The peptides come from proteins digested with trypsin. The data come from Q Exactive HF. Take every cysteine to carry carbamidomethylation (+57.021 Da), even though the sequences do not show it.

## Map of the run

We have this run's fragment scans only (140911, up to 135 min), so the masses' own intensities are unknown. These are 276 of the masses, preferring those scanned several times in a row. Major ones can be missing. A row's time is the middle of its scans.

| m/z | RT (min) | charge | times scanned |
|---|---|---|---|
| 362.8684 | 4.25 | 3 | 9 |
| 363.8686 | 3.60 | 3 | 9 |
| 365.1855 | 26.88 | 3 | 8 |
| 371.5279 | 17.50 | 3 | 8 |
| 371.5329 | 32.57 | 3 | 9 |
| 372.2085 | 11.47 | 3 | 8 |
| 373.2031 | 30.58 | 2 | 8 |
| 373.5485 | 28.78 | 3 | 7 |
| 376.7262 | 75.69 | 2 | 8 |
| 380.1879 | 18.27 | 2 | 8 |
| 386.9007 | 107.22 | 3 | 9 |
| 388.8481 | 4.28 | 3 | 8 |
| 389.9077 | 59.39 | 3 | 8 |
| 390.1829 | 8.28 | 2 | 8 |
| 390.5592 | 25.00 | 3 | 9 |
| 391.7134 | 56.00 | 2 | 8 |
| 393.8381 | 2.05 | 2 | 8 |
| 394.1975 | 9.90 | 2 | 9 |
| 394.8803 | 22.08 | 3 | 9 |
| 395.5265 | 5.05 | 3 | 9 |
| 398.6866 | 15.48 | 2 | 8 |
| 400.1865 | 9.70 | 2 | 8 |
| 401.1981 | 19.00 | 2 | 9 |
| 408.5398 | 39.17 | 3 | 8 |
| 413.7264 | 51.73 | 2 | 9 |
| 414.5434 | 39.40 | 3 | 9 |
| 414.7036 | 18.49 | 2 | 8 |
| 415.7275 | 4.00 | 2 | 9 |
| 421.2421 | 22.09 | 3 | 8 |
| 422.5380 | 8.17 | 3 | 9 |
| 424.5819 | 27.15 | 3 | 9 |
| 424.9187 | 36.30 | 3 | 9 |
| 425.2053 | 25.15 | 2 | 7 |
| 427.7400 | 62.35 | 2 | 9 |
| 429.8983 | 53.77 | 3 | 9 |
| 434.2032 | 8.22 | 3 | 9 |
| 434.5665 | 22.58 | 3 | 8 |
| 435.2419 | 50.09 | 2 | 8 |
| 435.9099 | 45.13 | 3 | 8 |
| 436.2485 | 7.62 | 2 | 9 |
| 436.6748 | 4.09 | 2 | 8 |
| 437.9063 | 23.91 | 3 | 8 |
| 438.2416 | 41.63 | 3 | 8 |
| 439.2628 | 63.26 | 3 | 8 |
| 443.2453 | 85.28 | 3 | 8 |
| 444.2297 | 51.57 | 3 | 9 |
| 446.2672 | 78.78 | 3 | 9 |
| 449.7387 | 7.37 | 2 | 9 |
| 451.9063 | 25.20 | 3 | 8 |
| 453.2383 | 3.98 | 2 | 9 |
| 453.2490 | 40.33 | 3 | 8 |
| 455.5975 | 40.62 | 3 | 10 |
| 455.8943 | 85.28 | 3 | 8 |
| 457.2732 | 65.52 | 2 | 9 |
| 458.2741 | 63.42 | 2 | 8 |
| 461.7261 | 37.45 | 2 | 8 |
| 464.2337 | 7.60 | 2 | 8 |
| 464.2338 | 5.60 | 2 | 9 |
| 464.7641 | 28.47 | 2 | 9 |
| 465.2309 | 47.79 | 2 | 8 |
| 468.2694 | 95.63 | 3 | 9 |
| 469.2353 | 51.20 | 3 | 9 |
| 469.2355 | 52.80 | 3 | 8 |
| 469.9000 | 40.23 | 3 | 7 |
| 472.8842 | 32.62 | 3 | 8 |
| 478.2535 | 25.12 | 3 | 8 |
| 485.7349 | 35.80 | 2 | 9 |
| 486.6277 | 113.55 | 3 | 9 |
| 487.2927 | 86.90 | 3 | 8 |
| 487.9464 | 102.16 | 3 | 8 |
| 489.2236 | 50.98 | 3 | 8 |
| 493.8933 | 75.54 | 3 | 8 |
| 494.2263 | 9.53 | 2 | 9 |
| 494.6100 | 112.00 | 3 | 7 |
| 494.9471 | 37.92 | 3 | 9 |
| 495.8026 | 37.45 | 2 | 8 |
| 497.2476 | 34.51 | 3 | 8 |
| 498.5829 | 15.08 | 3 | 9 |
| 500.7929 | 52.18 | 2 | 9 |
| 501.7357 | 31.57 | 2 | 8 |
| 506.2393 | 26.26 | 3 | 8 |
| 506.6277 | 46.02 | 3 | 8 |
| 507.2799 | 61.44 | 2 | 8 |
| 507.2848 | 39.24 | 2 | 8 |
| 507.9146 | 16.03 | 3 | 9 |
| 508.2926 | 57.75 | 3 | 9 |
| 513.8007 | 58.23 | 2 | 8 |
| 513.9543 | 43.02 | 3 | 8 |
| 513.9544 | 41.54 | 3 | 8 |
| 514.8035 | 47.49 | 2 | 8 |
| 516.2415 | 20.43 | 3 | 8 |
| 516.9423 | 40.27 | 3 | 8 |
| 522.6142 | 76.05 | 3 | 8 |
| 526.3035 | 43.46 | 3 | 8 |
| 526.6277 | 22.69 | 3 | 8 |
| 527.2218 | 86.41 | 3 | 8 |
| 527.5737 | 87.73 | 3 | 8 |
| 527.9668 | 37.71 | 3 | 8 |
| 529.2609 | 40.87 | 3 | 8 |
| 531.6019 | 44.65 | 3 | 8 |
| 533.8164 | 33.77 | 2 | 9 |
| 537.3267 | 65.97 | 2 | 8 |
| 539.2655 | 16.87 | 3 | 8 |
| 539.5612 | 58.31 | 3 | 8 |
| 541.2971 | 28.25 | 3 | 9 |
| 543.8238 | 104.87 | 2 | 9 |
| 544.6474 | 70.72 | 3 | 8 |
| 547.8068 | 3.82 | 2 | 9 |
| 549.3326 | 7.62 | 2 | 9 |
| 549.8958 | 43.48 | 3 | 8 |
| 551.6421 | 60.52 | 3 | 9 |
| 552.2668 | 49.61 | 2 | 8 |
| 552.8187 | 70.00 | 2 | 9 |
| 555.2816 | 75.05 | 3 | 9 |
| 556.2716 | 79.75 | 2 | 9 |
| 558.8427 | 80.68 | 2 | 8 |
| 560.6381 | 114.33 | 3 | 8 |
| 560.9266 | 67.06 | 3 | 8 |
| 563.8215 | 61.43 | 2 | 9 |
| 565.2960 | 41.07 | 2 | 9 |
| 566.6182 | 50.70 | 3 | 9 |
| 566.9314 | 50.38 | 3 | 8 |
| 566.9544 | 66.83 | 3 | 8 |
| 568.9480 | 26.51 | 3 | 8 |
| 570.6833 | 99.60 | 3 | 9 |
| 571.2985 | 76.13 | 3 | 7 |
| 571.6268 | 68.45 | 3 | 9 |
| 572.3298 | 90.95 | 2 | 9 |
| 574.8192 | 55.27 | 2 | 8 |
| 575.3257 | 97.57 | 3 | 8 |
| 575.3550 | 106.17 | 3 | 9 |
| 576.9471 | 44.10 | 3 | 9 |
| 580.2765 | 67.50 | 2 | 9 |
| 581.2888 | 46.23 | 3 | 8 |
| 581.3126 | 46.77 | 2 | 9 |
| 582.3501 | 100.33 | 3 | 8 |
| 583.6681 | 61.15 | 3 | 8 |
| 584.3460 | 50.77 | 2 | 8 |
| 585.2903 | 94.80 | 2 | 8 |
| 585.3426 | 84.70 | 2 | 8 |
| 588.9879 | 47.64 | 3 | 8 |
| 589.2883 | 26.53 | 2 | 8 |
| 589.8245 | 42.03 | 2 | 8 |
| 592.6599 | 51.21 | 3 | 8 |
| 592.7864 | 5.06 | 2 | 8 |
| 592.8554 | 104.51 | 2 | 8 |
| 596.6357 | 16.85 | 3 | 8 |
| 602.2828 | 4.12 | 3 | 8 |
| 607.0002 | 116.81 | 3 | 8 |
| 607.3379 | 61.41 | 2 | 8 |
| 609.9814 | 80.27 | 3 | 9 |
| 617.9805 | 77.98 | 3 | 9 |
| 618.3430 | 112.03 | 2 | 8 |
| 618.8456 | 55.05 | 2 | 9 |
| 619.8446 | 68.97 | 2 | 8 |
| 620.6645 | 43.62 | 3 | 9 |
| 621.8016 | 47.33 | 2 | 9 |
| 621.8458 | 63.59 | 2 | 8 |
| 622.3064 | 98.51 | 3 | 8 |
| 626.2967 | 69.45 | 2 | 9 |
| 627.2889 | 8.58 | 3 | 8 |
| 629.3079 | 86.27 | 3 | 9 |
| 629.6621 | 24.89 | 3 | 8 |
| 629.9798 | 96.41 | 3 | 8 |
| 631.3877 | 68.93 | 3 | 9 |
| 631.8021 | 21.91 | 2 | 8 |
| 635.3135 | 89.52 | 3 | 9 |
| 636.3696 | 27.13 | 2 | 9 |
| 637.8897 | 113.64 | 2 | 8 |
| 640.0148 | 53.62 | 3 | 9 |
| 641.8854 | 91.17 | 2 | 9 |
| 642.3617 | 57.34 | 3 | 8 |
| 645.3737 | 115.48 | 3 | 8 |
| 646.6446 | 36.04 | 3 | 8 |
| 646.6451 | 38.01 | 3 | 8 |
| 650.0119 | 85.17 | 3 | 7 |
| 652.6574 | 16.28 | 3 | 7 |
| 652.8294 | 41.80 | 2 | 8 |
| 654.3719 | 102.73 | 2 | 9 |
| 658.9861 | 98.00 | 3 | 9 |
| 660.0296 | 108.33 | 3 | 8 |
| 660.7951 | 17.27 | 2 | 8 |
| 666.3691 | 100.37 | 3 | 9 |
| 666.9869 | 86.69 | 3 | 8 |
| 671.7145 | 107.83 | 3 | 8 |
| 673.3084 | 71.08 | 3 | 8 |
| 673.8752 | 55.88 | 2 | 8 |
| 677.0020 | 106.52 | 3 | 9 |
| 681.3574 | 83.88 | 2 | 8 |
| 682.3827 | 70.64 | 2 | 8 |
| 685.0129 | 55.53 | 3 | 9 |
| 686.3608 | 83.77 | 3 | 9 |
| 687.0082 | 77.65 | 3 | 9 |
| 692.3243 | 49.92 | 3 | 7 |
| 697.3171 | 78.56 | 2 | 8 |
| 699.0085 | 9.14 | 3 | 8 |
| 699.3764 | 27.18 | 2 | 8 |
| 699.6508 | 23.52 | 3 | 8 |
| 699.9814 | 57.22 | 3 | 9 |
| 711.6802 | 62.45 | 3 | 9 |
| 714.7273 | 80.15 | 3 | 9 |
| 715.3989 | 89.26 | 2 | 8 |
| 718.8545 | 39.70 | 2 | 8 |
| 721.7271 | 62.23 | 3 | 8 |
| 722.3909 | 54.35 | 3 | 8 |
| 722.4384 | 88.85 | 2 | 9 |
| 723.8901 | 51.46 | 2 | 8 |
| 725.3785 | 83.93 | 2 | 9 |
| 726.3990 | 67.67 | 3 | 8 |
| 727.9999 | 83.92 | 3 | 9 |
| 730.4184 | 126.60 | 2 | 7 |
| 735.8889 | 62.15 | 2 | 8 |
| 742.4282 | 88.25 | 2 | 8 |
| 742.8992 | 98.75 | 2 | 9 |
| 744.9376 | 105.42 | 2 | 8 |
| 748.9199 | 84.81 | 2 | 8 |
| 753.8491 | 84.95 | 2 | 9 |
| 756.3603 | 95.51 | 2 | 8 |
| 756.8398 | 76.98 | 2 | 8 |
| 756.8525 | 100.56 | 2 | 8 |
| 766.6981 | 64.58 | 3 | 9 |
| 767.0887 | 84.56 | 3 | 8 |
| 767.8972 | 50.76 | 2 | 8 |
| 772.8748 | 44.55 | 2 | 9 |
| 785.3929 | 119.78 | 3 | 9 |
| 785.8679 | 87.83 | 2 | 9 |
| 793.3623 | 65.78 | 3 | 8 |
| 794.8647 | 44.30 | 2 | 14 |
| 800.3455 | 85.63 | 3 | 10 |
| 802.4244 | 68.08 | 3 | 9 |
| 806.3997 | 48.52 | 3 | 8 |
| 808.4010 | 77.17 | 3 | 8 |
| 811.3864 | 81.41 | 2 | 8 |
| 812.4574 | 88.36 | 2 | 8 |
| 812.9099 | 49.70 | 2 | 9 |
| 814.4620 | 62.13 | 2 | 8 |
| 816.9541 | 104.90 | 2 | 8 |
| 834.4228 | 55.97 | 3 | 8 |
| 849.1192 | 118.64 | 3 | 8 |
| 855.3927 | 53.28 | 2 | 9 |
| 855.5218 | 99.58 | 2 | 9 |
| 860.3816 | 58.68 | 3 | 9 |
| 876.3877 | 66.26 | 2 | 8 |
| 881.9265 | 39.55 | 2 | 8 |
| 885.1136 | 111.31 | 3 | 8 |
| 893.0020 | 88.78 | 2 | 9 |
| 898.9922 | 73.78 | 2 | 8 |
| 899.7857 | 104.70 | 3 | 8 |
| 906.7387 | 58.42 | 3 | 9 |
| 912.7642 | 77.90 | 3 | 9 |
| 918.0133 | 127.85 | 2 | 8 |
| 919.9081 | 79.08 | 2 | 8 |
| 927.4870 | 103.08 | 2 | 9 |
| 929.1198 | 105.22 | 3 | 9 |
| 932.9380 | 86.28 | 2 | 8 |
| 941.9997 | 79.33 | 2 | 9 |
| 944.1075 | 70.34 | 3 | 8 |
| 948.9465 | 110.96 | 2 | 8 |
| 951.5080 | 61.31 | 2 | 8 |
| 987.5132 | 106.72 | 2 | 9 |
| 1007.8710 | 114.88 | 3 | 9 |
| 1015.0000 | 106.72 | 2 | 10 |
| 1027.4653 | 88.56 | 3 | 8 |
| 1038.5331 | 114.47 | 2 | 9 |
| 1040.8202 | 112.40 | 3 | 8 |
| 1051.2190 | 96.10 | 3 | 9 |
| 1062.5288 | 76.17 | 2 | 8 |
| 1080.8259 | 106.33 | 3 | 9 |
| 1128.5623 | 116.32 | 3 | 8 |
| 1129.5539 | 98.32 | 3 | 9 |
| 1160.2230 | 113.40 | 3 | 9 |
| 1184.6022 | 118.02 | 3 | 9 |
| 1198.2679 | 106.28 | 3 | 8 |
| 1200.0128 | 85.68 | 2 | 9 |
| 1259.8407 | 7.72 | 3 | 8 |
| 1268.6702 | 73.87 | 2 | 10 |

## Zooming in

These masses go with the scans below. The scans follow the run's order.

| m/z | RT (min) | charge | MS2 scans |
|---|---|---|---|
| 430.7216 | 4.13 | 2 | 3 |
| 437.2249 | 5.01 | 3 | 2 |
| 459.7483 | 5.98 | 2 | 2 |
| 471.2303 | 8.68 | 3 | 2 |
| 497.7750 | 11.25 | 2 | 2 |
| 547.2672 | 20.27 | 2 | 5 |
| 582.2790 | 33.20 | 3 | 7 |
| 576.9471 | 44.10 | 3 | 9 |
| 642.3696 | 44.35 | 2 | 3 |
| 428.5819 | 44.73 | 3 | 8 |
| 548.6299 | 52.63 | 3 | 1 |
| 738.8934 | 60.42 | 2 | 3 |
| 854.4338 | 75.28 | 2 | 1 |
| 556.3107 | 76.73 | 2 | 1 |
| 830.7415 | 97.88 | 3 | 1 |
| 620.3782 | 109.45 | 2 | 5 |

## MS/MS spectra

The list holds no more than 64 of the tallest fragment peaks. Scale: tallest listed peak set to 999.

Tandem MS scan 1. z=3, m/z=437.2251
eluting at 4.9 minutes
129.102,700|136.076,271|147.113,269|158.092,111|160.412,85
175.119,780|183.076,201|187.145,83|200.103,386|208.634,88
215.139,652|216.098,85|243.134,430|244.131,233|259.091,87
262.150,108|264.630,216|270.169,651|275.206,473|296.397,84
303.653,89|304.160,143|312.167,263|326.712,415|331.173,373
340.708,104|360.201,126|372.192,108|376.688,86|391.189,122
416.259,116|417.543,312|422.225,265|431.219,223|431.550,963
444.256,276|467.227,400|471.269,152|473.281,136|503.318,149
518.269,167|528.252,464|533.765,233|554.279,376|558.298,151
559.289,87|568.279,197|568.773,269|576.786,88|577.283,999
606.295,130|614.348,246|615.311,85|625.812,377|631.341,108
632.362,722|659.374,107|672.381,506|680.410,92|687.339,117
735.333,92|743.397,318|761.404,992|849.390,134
Peptide call: RSSINERYER [99%]
Matched peaks:
y9^2 577.283
precursor-17^3 431.550
y1 175.119
y3 467.227
b3 331.173
b4 444.256
immonium Y 136.076
y9-17^2 568.773
b7^2 422.225
y4^2 312.167
y8^2 533.765
precursor-18^3 431.219
b9^2 568.279
b5 558.298
y2 304.160
y6-17 849.390
y4-17 606.295
b6 687.339
a4 416.259
y1-17 158.092
y4-17^2 303.653
y5^2 376.688

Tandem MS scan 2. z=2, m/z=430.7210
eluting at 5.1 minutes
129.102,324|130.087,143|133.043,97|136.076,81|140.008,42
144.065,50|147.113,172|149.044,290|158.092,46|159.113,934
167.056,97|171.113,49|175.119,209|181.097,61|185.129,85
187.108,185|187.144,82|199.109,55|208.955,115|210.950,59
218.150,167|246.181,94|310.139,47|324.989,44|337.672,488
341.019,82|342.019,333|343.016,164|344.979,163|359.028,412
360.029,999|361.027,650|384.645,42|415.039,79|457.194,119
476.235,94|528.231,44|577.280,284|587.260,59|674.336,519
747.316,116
Peptide call: SVPTEEAK [90%]
Matched peaks:
a2 159.113
y6 674.336
y6^2 337.672
y1-18 129.102
y5 577.280
b2 187.108
y1 147.113
y2 218.150
y1-17 130.087
internal PTEE 457.194
y4 476.235
internal PTEEA 528.231

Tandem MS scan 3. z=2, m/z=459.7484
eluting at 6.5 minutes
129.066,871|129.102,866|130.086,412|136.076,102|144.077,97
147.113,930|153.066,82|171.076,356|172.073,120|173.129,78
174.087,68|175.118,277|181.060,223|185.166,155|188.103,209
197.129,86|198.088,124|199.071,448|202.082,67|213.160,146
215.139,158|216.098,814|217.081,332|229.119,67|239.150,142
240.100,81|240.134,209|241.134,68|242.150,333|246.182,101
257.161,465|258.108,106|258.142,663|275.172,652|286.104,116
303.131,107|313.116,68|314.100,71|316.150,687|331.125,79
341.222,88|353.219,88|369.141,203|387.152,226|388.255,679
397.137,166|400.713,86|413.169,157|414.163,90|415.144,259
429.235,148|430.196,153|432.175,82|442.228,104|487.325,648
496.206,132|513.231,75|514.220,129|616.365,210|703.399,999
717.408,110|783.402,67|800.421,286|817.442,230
Peptide call: TNSEVIQK [99%]
Matched peaks:
y6 703.399
y1 147.113
y1-18 129.102
b2 216.098
internal SEV 316.150
y3 388.255
y2-17 258.142
y2 275.172
y4 487.325
y2-18 257.161
b2-17 199.071
y1-17 130.086
internal IQ 242.150
internal SE 217.081
y7-17 800.421
b4-17 415.144
y7 817.442
y5 616.365
a2 188.103
internal VI-28 185.166
internal NSEV 430.196
internal SEVI 429.235
internal VI 213.160
b5-17 514.220
b2-18 198.088
b3-17 286.104
b3 303.131
b4-18 414.163
internal VIQ 341.222
y7-17^2 400.713
b4 432.175
internal NSE 331.125
b5-18 513.231
internal NS-28 174.087
internal NSE-18 313.116
internal EV 229.119
internal NS 202.082

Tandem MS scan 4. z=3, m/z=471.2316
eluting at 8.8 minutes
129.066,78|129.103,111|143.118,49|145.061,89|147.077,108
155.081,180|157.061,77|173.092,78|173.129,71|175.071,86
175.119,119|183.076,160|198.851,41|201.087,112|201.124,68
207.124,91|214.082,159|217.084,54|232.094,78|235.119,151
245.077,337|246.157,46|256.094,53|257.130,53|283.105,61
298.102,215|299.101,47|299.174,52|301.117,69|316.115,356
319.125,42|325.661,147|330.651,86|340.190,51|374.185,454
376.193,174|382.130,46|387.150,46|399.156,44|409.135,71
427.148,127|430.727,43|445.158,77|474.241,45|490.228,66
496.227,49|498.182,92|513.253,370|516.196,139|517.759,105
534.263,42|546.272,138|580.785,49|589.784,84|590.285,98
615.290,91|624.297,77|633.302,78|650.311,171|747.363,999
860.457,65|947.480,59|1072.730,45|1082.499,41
Peptide call: unknown

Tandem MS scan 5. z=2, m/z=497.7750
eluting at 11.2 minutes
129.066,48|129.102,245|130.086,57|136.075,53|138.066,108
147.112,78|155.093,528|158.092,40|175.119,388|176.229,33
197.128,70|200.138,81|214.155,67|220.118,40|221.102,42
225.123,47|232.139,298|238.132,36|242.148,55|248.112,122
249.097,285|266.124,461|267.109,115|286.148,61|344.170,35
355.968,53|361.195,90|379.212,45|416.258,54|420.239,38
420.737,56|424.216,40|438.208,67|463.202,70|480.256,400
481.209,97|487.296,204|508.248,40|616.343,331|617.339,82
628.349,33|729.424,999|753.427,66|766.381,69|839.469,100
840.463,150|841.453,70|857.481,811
Peptide call: HQLEALQR [99%]
Matched peaks:
y6 729.424
y7 857.481
b2 266.124
a4 480.256
y1 175.119
y5 616.343
b2-17 249.097
y4 487.296
y7-17 840.463
b2-18 248.112
y7-18 839.469
b3-18 361.195
internal QL-28 214.155
y2-17 286.148
y7-17^2 420.737
internal QL 242.148
y3 416.258
b3 379.212
y1-17 158.092
b4 508.248
y7-18^2 420.239
a2 238.132

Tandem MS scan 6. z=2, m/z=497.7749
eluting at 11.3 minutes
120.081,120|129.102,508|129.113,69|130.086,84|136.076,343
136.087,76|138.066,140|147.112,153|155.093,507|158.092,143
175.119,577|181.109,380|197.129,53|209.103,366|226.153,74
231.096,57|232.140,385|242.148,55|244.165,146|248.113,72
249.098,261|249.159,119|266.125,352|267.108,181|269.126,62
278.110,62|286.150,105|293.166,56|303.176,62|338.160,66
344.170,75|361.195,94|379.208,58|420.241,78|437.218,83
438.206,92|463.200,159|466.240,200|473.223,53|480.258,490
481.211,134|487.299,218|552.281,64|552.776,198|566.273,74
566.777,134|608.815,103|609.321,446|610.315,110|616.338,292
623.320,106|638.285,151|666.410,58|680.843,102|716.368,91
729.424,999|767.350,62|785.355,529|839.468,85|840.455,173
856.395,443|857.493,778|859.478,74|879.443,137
The same precursor as scan 5 and at about the same time. Recurring here: that scan's b2, b3, y1, y4, y5, y6 and y7.
Peptide call: HQLEALQR [99%]
Matched peaks:
y6 729.424
y7 857.493
y1 175.119
b2 266.125
y5 616.338
b2-17 249.098
y4 487.299
y7-17 840.455
y1-17 158.092
y2-17 286.150
b3-18 361.195
y7-18 839.468
y7-18^2 420.241
b2-18 248.113
immonium R 129.113
y2 303.176
b3 379.208

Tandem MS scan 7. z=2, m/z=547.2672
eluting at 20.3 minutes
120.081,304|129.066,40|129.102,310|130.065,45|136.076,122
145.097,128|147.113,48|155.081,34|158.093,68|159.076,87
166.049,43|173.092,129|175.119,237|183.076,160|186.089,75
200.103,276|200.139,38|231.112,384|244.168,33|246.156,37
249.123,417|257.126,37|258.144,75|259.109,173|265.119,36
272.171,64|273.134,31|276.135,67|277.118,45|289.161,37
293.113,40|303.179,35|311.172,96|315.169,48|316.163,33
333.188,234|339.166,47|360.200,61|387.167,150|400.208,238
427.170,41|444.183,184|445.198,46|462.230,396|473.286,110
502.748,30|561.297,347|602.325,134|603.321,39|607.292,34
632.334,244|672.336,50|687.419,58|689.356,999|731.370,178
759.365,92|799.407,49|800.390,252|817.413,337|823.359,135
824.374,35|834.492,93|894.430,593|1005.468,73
Peptide call: unassigned

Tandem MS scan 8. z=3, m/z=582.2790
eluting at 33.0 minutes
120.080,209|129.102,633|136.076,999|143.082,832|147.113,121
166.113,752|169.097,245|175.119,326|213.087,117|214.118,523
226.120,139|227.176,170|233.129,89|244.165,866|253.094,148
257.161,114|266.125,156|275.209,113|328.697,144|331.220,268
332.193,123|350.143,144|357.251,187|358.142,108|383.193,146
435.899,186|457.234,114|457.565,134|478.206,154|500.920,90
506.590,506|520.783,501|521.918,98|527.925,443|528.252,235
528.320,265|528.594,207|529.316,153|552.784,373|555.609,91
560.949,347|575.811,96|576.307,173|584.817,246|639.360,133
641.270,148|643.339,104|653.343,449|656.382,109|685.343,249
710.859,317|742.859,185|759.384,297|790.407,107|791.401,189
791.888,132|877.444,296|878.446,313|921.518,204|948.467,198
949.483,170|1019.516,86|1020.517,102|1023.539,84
Peptide call: YPDHQPM[Oxidation]GFPLDRR [90%]
Matched peaks:
immonium Y 136.076
y2^2 166.113
y9-64^2 520.783
y11-64^2 653.343
y13^3 527.925
y9^2 552.784
precursor-64^3 560.949
y1 175.119
y12-64^2 710.859
y2 331.220
y11^2 685.343
immonium F 120.080
y12^2 742.859
internal PDHQ 478.206
b5 641.270
internal PDH 350.143
y5^2 328.697
y11^3 M+1 457.565
y5-17 639.360
y11^3 457.234
y5 656.382
b3-18 358.142
a2 233.129

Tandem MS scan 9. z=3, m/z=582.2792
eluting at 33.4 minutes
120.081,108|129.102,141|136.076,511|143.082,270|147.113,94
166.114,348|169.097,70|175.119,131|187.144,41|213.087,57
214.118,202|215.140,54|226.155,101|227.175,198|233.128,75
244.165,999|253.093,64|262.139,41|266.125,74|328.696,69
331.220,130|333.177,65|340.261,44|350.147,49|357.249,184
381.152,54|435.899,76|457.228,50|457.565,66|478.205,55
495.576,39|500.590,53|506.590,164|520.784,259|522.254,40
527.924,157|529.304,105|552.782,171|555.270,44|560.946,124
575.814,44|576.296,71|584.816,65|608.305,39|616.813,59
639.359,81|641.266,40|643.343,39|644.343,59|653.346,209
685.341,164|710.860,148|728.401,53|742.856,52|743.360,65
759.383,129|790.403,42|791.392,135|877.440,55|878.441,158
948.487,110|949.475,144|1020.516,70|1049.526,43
The same precursor as scan 8 and at about the same time. Recurring here: that scan's y2, y2^2, y5^2, y9^2, y11^2, y11^3, y12^2 and y13^3.
Peptide call: YPDHQPM[Oxidation]GFPLDRR [99%]
Matched peaks:
immonium Y 136.076
y2^2 166.114
y9-64^2 520.784
y11-64^2 653.346
y9^2 552.782
y11^2 685.341
y13^3 527.924
y12-64^2 710.860
y1 175.119
y2 331.220
precursor-64^3 560.946
immonium F 120.081
y5-17 639.359
a2 233.128
y5^2 328.696
y11^3 M+1 457.565
y10-64^2 584.816
y12^2 M+1 743.360
y10^2 616.813
internal PDHQ 478.205
internal DHQ 381.152
y12^2 742.856
y11^3 457.228
internal PDH 350.147
b5 641.266
y12^3 495.576
y10-17^2 608.305

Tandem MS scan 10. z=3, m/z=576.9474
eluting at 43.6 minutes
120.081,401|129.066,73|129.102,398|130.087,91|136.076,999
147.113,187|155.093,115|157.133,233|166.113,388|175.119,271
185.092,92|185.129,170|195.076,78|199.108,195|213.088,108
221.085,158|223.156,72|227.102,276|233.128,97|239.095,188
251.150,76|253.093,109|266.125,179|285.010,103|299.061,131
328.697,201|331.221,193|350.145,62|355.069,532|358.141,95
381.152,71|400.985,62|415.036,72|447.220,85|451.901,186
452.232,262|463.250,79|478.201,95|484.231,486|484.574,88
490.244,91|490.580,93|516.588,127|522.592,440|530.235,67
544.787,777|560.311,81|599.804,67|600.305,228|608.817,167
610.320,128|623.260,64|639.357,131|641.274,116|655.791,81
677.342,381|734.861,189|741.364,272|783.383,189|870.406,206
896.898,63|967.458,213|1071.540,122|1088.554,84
Compared with scan 8, this peptide measures about 15.99 Da lighter. Shared peaks include that scan's b5, y1, y2, y2^2 and y5^2. Moved by the same mass, divided by the ion's charge: scan 8's y9^2 to 544.787, y11^2 to 677.342, y11^3 to 451.901, y12^2 to 734.861, y13^3 to 522.592.
Peptide call: YPDHQPMGFPLDRR [99%]
Matched peaks:
immonium Y 136.076
y9^2 544.787
y13^3 522.592
immonium F 120.081
y2^2 166.113
y11^2 677.342
y1 175.119
y11^3 M+1 452.232
y10-17^2 600.305
y5^2 328.697
y2 331.221
y12^2 734.861
y13^2 783.383
y11^3 451.901
internal HQ 266.125
y10^2 608.817
y5-17 639.357
y9-17 1071.540
b5 641.274
internal DH 253.093
internal PD 213.088
a2 233.128
b3-18 358.141
y12^3 M+1 490.580
internal PD-28 185.092
y12^3 490.244
y9 1088.554
internal DHQ 381.152
y10-18^2 599.804
b5-18 623.260
internal PDH 350.145

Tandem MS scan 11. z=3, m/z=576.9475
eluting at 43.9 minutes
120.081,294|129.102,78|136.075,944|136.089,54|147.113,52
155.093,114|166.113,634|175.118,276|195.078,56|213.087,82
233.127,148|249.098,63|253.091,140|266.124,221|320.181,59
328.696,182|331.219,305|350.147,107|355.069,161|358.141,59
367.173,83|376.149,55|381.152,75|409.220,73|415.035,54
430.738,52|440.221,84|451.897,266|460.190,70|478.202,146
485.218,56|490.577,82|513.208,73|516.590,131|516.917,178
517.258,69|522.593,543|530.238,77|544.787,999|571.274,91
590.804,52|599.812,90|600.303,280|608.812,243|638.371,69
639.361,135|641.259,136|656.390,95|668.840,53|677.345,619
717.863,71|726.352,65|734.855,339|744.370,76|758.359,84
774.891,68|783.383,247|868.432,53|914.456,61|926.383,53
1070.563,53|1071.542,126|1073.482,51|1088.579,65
The same precursor as scan 10 and at about the same time. Recurring here: that scan's y5^2, y9^2, y10^2, y11^2, y11^3, y12^2, y13^2 and y13^3.
Peptide call: YPDHQPMGFPLDRR [99%]
Matched peaks:
y9^2 544.787
immonium Y 136.075
y2^2 166.113
y11^2 677.345
y13^3 522.593
y12^2 734.855
y2 331.219
immonium F 120.081
y10-17^2 600.303
y1 175.118
y11^3 451.897
y13^2 783.383
y10^2 608.812
internal HQ 266.124
y5^2 328.696
a2 233.127
internal PDHQ 478.202
internal DH 253.091
b5 641.259
y5-17 639.361
y9-17 1071.542
internal PDH 350.147
y5 656.390
precursor-17^3 571.274
y10-18^2 599.812
internal PD 213.087
internal DHQ 381.152
b4 513.208
y5-18 638.371
y12-17^2 726.352
b3-18 358.141
y5-17^2 320.181
b3 376.149
b8 926.383
y11-17^2 668.840
y9-18 1070.563
y7^2 430.738

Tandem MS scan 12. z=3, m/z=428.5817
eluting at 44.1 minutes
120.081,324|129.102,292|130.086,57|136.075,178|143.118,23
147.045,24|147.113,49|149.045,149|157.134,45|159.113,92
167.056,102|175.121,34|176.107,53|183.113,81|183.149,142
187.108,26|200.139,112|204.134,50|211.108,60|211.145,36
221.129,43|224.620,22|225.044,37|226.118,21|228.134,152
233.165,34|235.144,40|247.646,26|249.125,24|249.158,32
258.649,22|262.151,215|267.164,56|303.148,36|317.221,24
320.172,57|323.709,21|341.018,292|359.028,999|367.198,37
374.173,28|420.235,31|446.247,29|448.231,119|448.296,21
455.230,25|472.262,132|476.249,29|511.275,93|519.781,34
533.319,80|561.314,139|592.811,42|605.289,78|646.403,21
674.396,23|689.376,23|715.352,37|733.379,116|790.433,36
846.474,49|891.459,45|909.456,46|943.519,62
Peptide call: LNIPIKEVDSR [99%]
Matched peaks:
y2 262.151
b2 228.134
y8^2 472.262
y6 733.379
a2 200.139
y5 605.289
y8 943.519
b2-17 211.108
y7 846.474
y6^2 367.198
y5^2 303.148
y1 175.121
y4 476.249

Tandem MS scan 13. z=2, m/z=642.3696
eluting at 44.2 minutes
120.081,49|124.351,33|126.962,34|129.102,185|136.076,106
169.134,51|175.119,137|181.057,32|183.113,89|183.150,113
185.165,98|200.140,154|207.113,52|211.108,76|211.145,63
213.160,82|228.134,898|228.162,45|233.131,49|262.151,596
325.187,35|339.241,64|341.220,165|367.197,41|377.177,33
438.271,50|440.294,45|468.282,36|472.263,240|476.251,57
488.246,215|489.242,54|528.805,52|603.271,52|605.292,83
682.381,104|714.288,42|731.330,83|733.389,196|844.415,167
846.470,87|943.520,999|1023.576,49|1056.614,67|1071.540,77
The same neutral mass as scan 12, in a different charge state and at about the same time. Shared peaks include that scan's y2, y4, y5, y6, y6^2, y7, y8 and y8^2.
Peptide call: LNIPIKEVDSR [99%]
Matched peaks:
y8 943.520
b2 228.134
y2 262.151
y8^2 472.263
y6 733.389
b3 341.220
a2 200.140
y1 175.119
internal IP-28 183.150
internal PIKEVD 682.381
y7 846.470
y5 605.292
b2-17 211.108
y9 1056.614
internal PIK 339.241
internal IP 211.145
y4 476.251
y9^2 528.805
b4 438.271
y6^2 367.197
internal PIKE 468.282
internal NIP 325.187
y3 377.177

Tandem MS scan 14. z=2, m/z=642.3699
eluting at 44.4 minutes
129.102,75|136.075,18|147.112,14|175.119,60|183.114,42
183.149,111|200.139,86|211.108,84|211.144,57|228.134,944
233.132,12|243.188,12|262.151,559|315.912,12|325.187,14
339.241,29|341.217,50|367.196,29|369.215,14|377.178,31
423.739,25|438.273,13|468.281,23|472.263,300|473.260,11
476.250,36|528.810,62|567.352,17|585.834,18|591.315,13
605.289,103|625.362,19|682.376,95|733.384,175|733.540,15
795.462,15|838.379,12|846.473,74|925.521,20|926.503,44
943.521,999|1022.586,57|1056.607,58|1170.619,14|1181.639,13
Same precursor as scan 13 and at about the same time. The peaks in common include scan 13's y5, y6, y6^2, y7, y8, y8^2, y9 and y9^2.
Peptide call: LNIPIKEVDSR [99%]
Matched peaks:
y8 943.521
b2 228.134
y2 262.151
y8^2 472.263
y6 733.384
internal IP-28 183.149
y5 605.289
internal PIKEVD 682.376
a2 200.139
b2-17 211.108
y7 846.473
y9^2 528.810
y1 175.119
y9 1056.607
internal IP 211.144
b9 1022.586
b3 341.217
y8-17 926.503
y4 476.250
y3 377.178
internal PIK 339.241
y6^2 367.196
y7^2 423.739
internal PIKE 468.281
y8-18 925.521
y10^2 585.834
internal PIKEV 567.352
internal NIP 325.187
b4 438.273

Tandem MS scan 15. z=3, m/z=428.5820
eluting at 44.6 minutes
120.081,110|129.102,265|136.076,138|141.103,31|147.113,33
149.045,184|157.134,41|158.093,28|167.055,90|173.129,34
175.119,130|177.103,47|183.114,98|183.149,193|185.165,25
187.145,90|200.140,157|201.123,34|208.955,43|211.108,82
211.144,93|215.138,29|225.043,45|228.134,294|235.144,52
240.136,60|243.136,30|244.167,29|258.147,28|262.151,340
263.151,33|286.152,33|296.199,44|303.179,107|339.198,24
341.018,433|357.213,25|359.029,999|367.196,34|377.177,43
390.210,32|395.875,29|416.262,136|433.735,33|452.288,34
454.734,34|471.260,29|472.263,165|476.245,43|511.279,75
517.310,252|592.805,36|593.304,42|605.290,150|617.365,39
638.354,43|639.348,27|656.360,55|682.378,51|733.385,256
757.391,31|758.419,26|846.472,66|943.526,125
Same neutral mass as scan 13, in a different charge state and at about the same time. The peaks in common include that scan's y3, y4, y5, y6, y6^2, y7, y8 and y8^2.
Peptide call: LNIPIKEVDSR [99%]
Matched peaks:
y2 262.151
b2 228.134
y6 733.385
y8^2 472.263
a2 200.140
y5 605.290
y1 175.119
y8 943.526
b2-17 211.108
y7 846.472
internal PIKEVD 682.378
y4 476.245
y3 377.177
y6^2 367.196
y1-17 158.093
internal KEV 357.213

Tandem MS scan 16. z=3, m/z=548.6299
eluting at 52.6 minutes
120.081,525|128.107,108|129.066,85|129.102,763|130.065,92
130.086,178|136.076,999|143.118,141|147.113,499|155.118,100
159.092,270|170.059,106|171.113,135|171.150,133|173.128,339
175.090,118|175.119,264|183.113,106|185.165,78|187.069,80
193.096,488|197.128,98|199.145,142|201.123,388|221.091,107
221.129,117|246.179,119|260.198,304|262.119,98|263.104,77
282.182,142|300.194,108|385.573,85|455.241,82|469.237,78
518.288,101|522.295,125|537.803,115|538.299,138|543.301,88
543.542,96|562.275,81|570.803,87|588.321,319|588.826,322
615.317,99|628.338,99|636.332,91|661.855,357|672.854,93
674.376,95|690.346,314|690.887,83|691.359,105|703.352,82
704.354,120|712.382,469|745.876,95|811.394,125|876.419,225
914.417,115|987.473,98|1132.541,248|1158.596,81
Peptide call: VTVVLGAQWGDEGKGK [90%]
Matched peaks:
y1-18 129.102
y1 147.113
b2 201.123
a2 173.128
y7 690.346
immonium W 159.092
y11 1132.541
y8 876.419
y1-17 130.086
b3-18 282.182
b3 300.194
b2-18 183.113
y5 518.288
y6-18 615.317
y13^2 672.854

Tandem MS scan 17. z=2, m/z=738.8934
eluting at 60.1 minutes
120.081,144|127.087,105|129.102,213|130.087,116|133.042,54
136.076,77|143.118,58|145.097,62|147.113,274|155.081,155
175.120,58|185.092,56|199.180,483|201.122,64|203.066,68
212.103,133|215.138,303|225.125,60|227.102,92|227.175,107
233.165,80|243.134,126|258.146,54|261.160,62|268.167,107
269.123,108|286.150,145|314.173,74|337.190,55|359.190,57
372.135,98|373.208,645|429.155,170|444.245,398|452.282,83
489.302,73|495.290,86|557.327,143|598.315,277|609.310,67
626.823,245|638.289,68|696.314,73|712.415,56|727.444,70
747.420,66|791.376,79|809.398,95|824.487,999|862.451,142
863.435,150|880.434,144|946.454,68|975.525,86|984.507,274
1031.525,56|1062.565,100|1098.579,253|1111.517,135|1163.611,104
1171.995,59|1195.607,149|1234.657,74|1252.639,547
Peptide call: EIATSLDSTDVVVK [99%]
Matched peaks:
a2 215.138
y1 147.113
y1-18 129.102
y8 862.451
b2 243.134
y1-17 130.087
y11 1163.611
y10 1062.565
y9 975.525
y12 1234.657
b3 314.173
y12-17^2 609.310
y7 747.420
b2-18 225.125

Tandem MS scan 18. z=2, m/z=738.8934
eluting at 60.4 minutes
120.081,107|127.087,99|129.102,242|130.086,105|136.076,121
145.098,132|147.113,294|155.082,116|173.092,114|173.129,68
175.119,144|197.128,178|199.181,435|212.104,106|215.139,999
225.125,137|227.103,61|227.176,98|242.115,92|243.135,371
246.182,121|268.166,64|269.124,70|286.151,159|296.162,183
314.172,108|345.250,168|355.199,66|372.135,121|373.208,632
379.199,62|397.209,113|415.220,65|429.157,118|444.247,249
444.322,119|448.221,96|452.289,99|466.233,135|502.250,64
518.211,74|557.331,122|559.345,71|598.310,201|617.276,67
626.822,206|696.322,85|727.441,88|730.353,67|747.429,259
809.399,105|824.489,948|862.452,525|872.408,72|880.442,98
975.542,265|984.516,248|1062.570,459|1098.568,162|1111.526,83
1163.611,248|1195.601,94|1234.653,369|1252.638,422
Same precursor as scan 17 and at about the same time. Shared peaks include scan 17's b3, y1, y7, y8, y9, y10, y11 and y12.
Peptide call: EIATSLDSTDVVVK [99%]
Matched peaks:
a2 215.139
internal IATS 373.208
y8 862.452
y10 1062.570
b2 243.135
y12 1234.653
y1 147.113
y9 975.542
y7 747.429
y11 1163.611
y1-18 129.102
b3-18 296.162
y3 345.250
b2-18 225.125
internal AT-28 145.098
y2 246.182
y4 444.322
internal AT-18 155.082
internal AT 173.092
b4-18 397.209
b3 314.172
y1-17 130.086
y5 559.345
b4 415.220
b5 502.250

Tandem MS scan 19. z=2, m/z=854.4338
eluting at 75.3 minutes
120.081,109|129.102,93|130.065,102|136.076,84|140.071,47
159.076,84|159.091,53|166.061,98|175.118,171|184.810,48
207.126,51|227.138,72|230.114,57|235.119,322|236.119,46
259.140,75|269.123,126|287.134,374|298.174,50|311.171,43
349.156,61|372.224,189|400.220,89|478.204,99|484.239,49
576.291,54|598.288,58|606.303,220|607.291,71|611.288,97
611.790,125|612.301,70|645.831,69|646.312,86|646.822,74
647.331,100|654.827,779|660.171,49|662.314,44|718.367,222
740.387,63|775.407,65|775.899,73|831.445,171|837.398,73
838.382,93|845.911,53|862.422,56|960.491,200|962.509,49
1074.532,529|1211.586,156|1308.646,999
Peptide call: SAAGLPHNEIAAQICR [99%]
Matched peaks:
y11 1308.646
y11^2 654.827
y9 1074.532
b4 287.134
internal PH 235.119
y6 718.367
y10^2 606.303
y8 960.491
a5 372.224
y1 175.118
y7 831.445
y10 1211.586
b4-18 269.123
y5 647.331
internal PHNE 478.204
b5 400.220
y11-17^2 646.312
b2 159.076
a4 259.140
y11-18^2 645.831
y14^2 775.407
b3 230.114
y4 576.291
precursor-17^2 845.911
internal PH-28 207.126

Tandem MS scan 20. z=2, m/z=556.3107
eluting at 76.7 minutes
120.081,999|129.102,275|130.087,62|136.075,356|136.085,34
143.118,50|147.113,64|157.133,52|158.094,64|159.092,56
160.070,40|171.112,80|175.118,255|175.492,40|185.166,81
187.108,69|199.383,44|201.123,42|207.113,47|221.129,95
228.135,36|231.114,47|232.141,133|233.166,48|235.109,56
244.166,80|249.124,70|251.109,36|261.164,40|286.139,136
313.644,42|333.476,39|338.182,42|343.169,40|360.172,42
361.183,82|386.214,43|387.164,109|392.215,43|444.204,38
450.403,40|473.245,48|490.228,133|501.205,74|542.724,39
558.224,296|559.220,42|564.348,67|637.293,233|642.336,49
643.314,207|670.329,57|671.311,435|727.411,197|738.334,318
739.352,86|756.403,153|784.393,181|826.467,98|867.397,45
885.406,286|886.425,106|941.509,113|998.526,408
Peptide call: IGDVYLLYR [99%]
Matched peaks:
y8 998.526
immonium Y 136.075
y1 175.118
y5 727.411
b3 286.139
y7 941.509
b2 171.112
y4 564.348
y1-17 158.094
a2 143.118
y2 338.182

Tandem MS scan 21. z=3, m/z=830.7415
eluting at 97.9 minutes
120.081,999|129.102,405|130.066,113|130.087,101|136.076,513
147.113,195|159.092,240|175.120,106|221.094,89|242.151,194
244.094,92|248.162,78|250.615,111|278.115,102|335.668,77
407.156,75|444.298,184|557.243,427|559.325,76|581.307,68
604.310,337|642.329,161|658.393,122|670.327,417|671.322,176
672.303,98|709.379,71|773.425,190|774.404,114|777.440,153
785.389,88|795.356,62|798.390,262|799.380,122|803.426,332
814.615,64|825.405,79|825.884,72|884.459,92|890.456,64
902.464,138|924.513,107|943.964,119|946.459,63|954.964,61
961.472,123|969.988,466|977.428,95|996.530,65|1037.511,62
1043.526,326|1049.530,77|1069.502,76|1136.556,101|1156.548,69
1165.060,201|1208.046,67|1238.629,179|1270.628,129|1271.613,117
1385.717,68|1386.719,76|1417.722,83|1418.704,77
Peptide call: FRNFLVFAQDFKED[Methyl]DPSSWK [15%]; alternatively FRNFLVFAQDFKEDD[Methyl]PSSWK [15%]; alternatively FRNFLVFAQDFKE[Methyl]DDPSSWK [10%]
Matched peaks (best match):
immonium F 120.081
y1-18 129.102
y5 604.310
immonium W 159.092
y1 147.113
b10 1238.629
b6 777.440
b15^2 943.964
b7 924.513
y1-17 130.087
y8 977.428
b11 M+1 1386.719
b11 1385.717
y16-17^2 954.964

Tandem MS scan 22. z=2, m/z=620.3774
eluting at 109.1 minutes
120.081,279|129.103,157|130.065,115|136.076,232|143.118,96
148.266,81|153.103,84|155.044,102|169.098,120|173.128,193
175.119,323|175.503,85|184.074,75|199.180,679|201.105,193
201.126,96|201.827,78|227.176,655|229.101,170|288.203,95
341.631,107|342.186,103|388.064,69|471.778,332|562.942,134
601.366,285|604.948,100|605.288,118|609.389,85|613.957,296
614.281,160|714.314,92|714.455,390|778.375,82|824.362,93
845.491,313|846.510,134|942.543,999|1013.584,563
Peptide call: ILAPMLAE[Methyl]VIR [85%]
Matched peaks:
y8 942.543
a2 199.180
b2 227.176
y9 1013.584
y6 714.455
y8^2 471.778
y1 175.119
y7 845.491
y5 601.366
internal PM-28 201.105
internal PM 229.101
internal AP 169.098
internal PML 342.186
y2 288.203

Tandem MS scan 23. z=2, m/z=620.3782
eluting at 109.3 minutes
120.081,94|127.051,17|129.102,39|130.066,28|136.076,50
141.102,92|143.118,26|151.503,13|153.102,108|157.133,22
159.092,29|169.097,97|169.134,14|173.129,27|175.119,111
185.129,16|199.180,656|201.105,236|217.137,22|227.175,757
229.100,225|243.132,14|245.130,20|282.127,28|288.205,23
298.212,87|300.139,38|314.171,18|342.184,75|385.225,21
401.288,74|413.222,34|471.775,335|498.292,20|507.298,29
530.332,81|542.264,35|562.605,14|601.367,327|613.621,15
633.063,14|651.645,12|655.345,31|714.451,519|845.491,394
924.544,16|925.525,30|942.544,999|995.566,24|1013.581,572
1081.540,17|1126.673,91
Peptide call: ILAPMLAE[Methyl]VIR [45%]
Matched peaks:
y8 942.544
b2 227.175
a2 199.180
y9 1013.581
y6 714.451
y7 845.491
y8^2 471.775
y5 601.367
internal PM-28 201.105
internal PM 229.100
y1 175.119
internal AP 169.097
internal AP-28 141.102
y10 1126.673
b3 298.212
y4 530.332
internal PML 342.184
internal APM 300.139
internal LAPM 413.222
internal PMLAE[Methyl]V 655.345
y8-17 925.525
y9^2 507.298
y9-18 995.566
y2 288.205
internal ML-28 217.137
internal LA-28 157.133
y9-18^2 498.292
internal ML 245.130
internal AE[Methyl]V 314.171
internal LA 185.129
internal E[Methyl]V 243.132

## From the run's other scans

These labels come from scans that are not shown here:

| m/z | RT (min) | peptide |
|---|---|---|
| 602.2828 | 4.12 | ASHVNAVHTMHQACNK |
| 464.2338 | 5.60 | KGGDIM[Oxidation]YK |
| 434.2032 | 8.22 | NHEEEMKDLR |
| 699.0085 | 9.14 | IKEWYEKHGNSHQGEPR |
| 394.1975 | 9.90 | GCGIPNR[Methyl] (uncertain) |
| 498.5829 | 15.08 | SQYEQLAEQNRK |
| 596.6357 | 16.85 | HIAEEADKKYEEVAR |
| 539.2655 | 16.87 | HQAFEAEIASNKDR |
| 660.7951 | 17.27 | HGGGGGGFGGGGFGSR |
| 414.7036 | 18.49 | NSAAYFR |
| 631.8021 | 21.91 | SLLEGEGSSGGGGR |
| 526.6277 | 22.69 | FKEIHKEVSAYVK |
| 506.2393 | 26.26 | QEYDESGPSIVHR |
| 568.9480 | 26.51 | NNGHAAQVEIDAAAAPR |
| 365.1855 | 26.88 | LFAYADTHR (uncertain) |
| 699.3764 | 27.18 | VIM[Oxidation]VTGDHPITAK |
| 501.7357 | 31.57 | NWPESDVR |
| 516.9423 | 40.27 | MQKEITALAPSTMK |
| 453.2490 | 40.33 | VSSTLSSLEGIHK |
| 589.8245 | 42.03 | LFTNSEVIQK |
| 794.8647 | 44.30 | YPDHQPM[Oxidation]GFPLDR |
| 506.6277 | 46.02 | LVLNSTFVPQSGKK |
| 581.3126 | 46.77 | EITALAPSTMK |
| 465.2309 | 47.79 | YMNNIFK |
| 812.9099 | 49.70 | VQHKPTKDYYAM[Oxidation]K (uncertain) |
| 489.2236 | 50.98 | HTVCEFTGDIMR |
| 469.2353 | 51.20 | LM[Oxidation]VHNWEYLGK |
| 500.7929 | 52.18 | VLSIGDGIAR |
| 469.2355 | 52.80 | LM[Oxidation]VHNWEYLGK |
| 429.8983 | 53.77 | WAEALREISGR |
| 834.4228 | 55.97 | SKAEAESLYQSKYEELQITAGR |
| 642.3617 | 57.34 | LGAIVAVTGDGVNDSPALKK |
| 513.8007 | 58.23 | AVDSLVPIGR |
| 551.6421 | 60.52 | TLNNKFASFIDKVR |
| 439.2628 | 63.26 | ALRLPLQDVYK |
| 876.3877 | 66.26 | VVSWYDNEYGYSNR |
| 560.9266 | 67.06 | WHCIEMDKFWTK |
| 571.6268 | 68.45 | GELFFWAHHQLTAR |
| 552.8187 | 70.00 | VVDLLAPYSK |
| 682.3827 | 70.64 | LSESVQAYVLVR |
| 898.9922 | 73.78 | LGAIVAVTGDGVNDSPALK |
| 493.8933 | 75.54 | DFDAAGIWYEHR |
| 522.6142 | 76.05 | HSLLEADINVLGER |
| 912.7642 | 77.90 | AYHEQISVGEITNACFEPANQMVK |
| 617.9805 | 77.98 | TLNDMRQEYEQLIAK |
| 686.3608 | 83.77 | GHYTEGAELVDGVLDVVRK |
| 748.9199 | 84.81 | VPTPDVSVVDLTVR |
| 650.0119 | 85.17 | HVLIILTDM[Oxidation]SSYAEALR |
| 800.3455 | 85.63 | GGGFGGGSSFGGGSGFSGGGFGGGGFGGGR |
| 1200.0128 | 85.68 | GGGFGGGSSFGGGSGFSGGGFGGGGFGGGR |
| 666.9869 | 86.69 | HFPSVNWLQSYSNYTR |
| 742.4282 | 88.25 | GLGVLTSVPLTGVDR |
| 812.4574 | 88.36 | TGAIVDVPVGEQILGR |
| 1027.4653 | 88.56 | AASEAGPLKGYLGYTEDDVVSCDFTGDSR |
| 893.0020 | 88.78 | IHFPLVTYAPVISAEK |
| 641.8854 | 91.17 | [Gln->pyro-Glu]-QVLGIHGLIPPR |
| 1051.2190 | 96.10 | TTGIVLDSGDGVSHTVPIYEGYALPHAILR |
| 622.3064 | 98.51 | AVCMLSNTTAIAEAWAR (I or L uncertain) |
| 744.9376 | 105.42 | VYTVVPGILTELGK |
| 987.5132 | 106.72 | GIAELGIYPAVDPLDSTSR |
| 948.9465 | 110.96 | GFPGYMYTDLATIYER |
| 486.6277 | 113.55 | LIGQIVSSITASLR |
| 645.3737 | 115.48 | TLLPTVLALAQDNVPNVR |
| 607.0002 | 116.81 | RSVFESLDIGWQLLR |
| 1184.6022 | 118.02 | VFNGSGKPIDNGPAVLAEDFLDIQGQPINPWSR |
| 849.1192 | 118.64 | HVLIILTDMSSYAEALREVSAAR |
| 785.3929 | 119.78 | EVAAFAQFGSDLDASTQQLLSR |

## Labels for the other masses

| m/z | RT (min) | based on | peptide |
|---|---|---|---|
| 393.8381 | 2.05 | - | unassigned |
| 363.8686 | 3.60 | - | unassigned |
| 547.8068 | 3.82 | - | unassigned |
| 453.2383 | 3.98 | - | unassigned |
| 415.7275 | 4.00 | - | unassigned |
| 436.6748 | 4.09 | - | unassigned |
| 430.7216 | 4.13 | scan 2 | SVPTEEAK |
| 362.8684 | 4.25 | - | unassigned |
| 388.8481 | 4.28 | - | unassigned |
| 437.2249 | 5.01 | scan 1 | RSSINERYER |
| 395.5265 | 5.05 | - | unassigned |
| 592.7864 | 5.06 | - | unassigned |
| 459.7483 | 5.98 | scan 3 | TNSEVIQK |
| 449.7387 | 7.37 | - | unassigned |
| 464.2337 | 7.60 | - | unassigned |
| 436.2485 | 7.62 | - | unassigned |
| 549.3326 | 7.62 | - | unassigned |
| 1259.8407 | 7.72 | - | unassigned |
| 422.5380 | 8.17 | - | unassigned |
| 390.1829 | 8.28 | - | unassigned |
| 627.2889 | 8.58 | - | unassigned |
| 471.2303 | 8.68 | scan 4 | unassigned |
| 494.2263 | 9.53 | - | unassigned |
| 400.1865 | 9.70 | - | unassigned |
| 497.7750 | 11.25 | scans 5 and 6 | HQLEALQR |
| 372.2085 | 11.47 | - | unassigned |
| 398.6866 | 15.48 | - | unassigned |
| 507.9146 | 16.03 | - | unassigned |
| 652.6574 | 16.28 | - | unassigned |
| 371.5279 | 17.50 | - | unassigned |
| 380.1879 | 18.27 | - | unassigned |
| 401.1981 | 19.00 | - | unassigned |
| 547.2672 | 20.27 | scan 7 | unassigned |
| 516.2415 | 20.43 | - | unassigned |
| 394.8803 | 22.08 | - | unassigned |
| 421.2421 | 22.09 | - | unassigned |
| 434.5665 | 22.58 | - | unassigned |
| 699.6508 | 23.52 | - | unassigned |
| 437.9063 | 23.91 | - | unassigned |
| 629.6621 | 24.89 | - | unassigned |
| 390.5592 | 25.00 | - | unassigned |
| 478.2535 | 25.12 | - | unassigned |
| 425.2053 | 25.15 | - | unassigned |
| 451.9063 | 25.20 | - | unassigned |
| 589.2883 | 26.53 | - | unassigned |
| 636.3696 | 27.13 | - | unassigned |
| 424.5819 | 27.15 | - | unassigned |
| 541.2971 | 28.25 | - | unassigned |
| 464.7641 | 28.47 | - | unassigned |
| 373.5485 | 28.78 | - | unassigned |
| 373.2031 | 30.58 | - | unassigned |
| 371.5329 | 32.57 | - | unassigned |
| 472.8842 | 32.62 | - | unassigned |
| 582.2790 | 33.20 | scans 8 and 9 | YPDHQPM[Oxidation]GFPLDRR |
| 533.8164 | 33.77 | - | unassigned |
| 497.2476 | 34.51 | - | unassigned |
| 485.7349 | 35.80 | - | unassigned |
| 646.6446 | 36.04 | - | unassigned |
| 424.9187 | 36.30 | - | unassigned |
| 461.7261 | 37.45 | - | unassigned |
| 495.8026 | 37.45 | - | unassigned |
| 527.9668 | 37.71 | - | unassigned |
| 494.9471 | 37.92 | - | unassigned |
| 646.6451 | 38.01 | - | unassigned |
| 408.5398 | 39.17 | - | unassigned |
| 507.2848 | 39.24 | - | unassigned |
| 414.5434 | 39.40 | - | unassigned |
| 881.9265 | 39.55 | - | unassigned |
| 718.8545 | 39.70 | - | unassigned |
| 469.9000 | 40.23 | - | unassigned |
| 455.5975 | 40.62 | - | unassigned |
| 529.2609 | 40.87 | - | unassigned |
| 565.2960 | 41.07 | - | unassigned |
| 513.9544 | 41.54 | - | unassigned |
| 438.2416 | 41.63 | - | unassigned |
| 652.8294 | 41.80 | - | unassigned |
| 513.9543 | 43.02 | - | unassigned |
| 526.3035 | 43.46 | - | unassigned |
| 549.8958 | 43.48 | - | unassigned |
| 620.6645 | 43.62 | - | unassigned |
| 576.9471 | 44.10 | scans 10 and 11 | YPDHQPMGFPLDRR |
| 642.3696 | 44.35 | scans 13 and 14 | LNIPIKEVDSR |
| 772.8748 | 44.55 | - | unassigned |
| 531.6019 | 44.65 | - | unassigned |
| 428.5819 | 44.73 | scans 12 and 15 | LNIPIKEVDSR |
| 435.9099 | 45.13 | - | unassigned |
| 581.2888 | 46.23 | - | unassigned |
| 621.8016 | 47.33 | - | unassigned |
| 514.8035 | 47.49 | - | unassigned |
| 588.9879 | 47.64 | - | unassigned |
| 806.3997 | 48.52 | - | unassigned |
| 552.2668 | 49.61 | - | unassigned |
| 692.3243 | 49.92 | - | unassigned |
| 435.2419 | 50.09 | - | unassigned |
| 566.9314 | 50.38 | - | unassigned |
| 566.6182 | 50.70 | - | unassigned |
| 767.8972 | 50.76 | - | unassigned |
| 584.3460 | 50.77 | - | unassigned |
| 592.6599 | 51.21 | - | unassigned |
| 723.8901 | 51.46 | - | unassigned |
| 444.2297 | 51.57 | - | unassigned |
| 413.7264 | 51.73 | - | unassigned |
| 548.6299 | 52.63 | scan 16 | VTVVLGAQWGDEGKGK |
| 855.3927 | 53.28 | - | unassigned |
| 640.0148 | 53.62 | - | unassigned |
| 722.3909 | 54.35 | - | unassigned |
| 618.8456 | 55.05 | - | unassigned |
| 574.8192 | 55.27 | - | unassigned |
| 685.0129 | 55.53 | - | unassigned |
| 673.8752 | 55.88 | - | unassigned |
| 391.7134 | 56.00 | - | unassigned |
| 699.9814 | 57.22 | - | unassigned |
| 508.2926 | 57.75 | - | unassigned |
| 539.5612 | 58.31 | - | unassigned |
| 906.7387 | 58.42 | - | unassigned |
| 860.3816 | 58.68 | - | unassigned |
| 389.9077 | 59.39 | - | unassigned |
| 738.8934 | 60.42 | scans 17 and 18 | EIATSLDSTDVVVK |
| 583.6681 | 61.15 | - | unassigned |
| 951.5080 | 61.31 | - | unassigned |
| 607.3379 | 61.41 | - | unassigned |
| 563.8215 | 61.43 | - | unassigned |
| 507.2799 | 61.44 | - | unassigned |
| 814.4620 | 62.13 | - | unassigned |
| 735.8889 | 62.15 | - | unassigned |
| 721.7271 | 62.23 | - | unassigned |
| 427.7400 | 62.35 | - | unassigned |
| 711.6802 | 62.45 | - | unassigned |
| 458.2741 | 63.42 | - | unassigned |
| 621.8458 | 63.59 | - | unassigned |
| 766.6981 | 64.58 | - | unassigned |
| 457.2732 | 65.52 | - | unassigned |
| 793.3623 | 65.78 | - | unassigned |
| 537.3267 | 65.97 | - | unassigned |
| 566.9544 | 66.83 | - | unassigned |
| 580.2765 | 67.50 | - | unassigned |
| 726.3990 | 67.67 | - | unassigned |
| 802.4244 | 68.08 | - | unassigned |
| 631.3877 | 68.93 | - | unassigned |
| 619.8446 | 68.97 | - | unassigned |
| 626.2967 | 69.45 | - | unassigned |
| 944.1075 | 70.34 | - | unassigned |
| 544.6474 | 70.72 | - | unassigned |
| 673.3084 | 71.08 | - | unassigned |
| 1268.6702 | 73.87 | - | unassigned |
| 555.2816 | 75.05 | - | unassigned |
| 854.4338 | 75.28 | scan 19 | SAAGLPHNEIAAQICR |
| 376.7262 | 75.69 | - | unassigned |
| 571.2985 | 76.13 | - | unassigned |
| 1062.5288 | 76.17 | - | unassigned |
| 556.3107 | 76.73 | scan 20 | IGDVYLLYR |
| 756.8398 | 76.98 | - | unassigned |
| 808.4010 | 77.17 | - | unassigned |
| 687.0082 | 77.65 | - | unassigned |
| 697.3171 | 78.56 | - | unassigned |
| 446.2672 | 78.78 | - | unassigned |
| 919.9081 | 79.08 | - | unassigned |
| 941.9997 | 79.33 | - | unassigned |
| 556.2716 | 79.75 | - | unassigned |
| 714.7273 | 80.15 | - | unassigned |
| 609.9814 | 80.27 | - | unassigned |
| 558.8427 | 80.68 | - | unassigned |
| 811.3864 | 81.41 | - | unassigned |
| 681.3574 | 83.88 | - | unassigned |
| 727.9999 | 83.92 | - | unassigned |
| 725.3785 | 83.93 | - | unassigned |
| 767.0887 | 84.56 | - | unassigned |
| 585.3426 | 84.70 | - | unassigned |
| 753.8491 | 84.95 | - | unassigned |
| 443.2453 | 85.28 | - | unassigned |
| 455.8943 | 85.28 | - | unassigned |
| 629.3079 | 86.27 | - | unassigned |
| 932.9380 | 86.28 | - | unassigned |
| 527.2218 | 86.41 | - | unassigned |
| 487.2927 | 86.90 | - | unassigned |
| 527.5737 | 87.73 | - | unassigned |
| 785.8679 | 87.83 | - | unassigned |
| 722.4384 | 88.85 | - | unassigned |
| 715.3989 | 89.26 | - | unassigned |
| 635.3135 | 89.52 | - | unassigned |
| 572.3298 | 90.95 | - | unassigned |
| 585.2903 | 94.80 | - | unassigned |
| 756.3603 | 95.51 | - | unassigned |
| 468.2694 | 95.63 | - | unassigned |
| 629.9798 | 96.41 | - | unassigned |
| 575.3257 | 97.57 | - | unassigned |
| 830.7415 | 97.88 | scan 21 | FRNFLVFAQDFKED[Methyl]DPSSWK (only a guess) |
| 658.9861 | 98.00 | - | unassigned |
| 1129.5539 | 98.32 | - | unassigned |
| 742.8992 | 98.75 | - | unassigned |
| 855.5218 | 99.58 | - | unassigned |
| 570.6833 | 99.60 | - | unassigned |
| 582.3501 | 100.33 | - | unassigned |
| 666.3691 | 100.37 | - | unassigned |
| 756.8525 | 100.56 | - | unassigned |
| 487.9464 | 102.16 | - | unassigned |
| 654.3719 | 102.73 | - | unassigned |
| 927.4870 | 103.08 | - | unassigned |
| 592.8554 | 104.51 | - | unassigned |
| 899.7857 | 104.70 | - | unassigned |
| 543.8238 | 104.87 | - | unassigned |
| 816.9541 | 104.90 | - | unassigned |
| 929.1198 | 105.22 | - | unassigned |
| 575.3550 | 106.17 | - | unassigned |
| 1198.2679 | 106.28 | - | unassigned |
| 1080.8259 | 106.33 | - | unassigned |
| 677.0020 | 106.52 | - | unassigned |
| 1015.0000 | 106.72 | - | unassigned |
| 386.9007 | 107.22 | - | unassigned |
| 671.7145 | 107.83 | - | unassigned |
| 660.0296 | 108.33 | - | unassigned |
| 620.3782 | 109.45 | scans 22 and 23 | ILAPMLAE[Methyl]VIR |
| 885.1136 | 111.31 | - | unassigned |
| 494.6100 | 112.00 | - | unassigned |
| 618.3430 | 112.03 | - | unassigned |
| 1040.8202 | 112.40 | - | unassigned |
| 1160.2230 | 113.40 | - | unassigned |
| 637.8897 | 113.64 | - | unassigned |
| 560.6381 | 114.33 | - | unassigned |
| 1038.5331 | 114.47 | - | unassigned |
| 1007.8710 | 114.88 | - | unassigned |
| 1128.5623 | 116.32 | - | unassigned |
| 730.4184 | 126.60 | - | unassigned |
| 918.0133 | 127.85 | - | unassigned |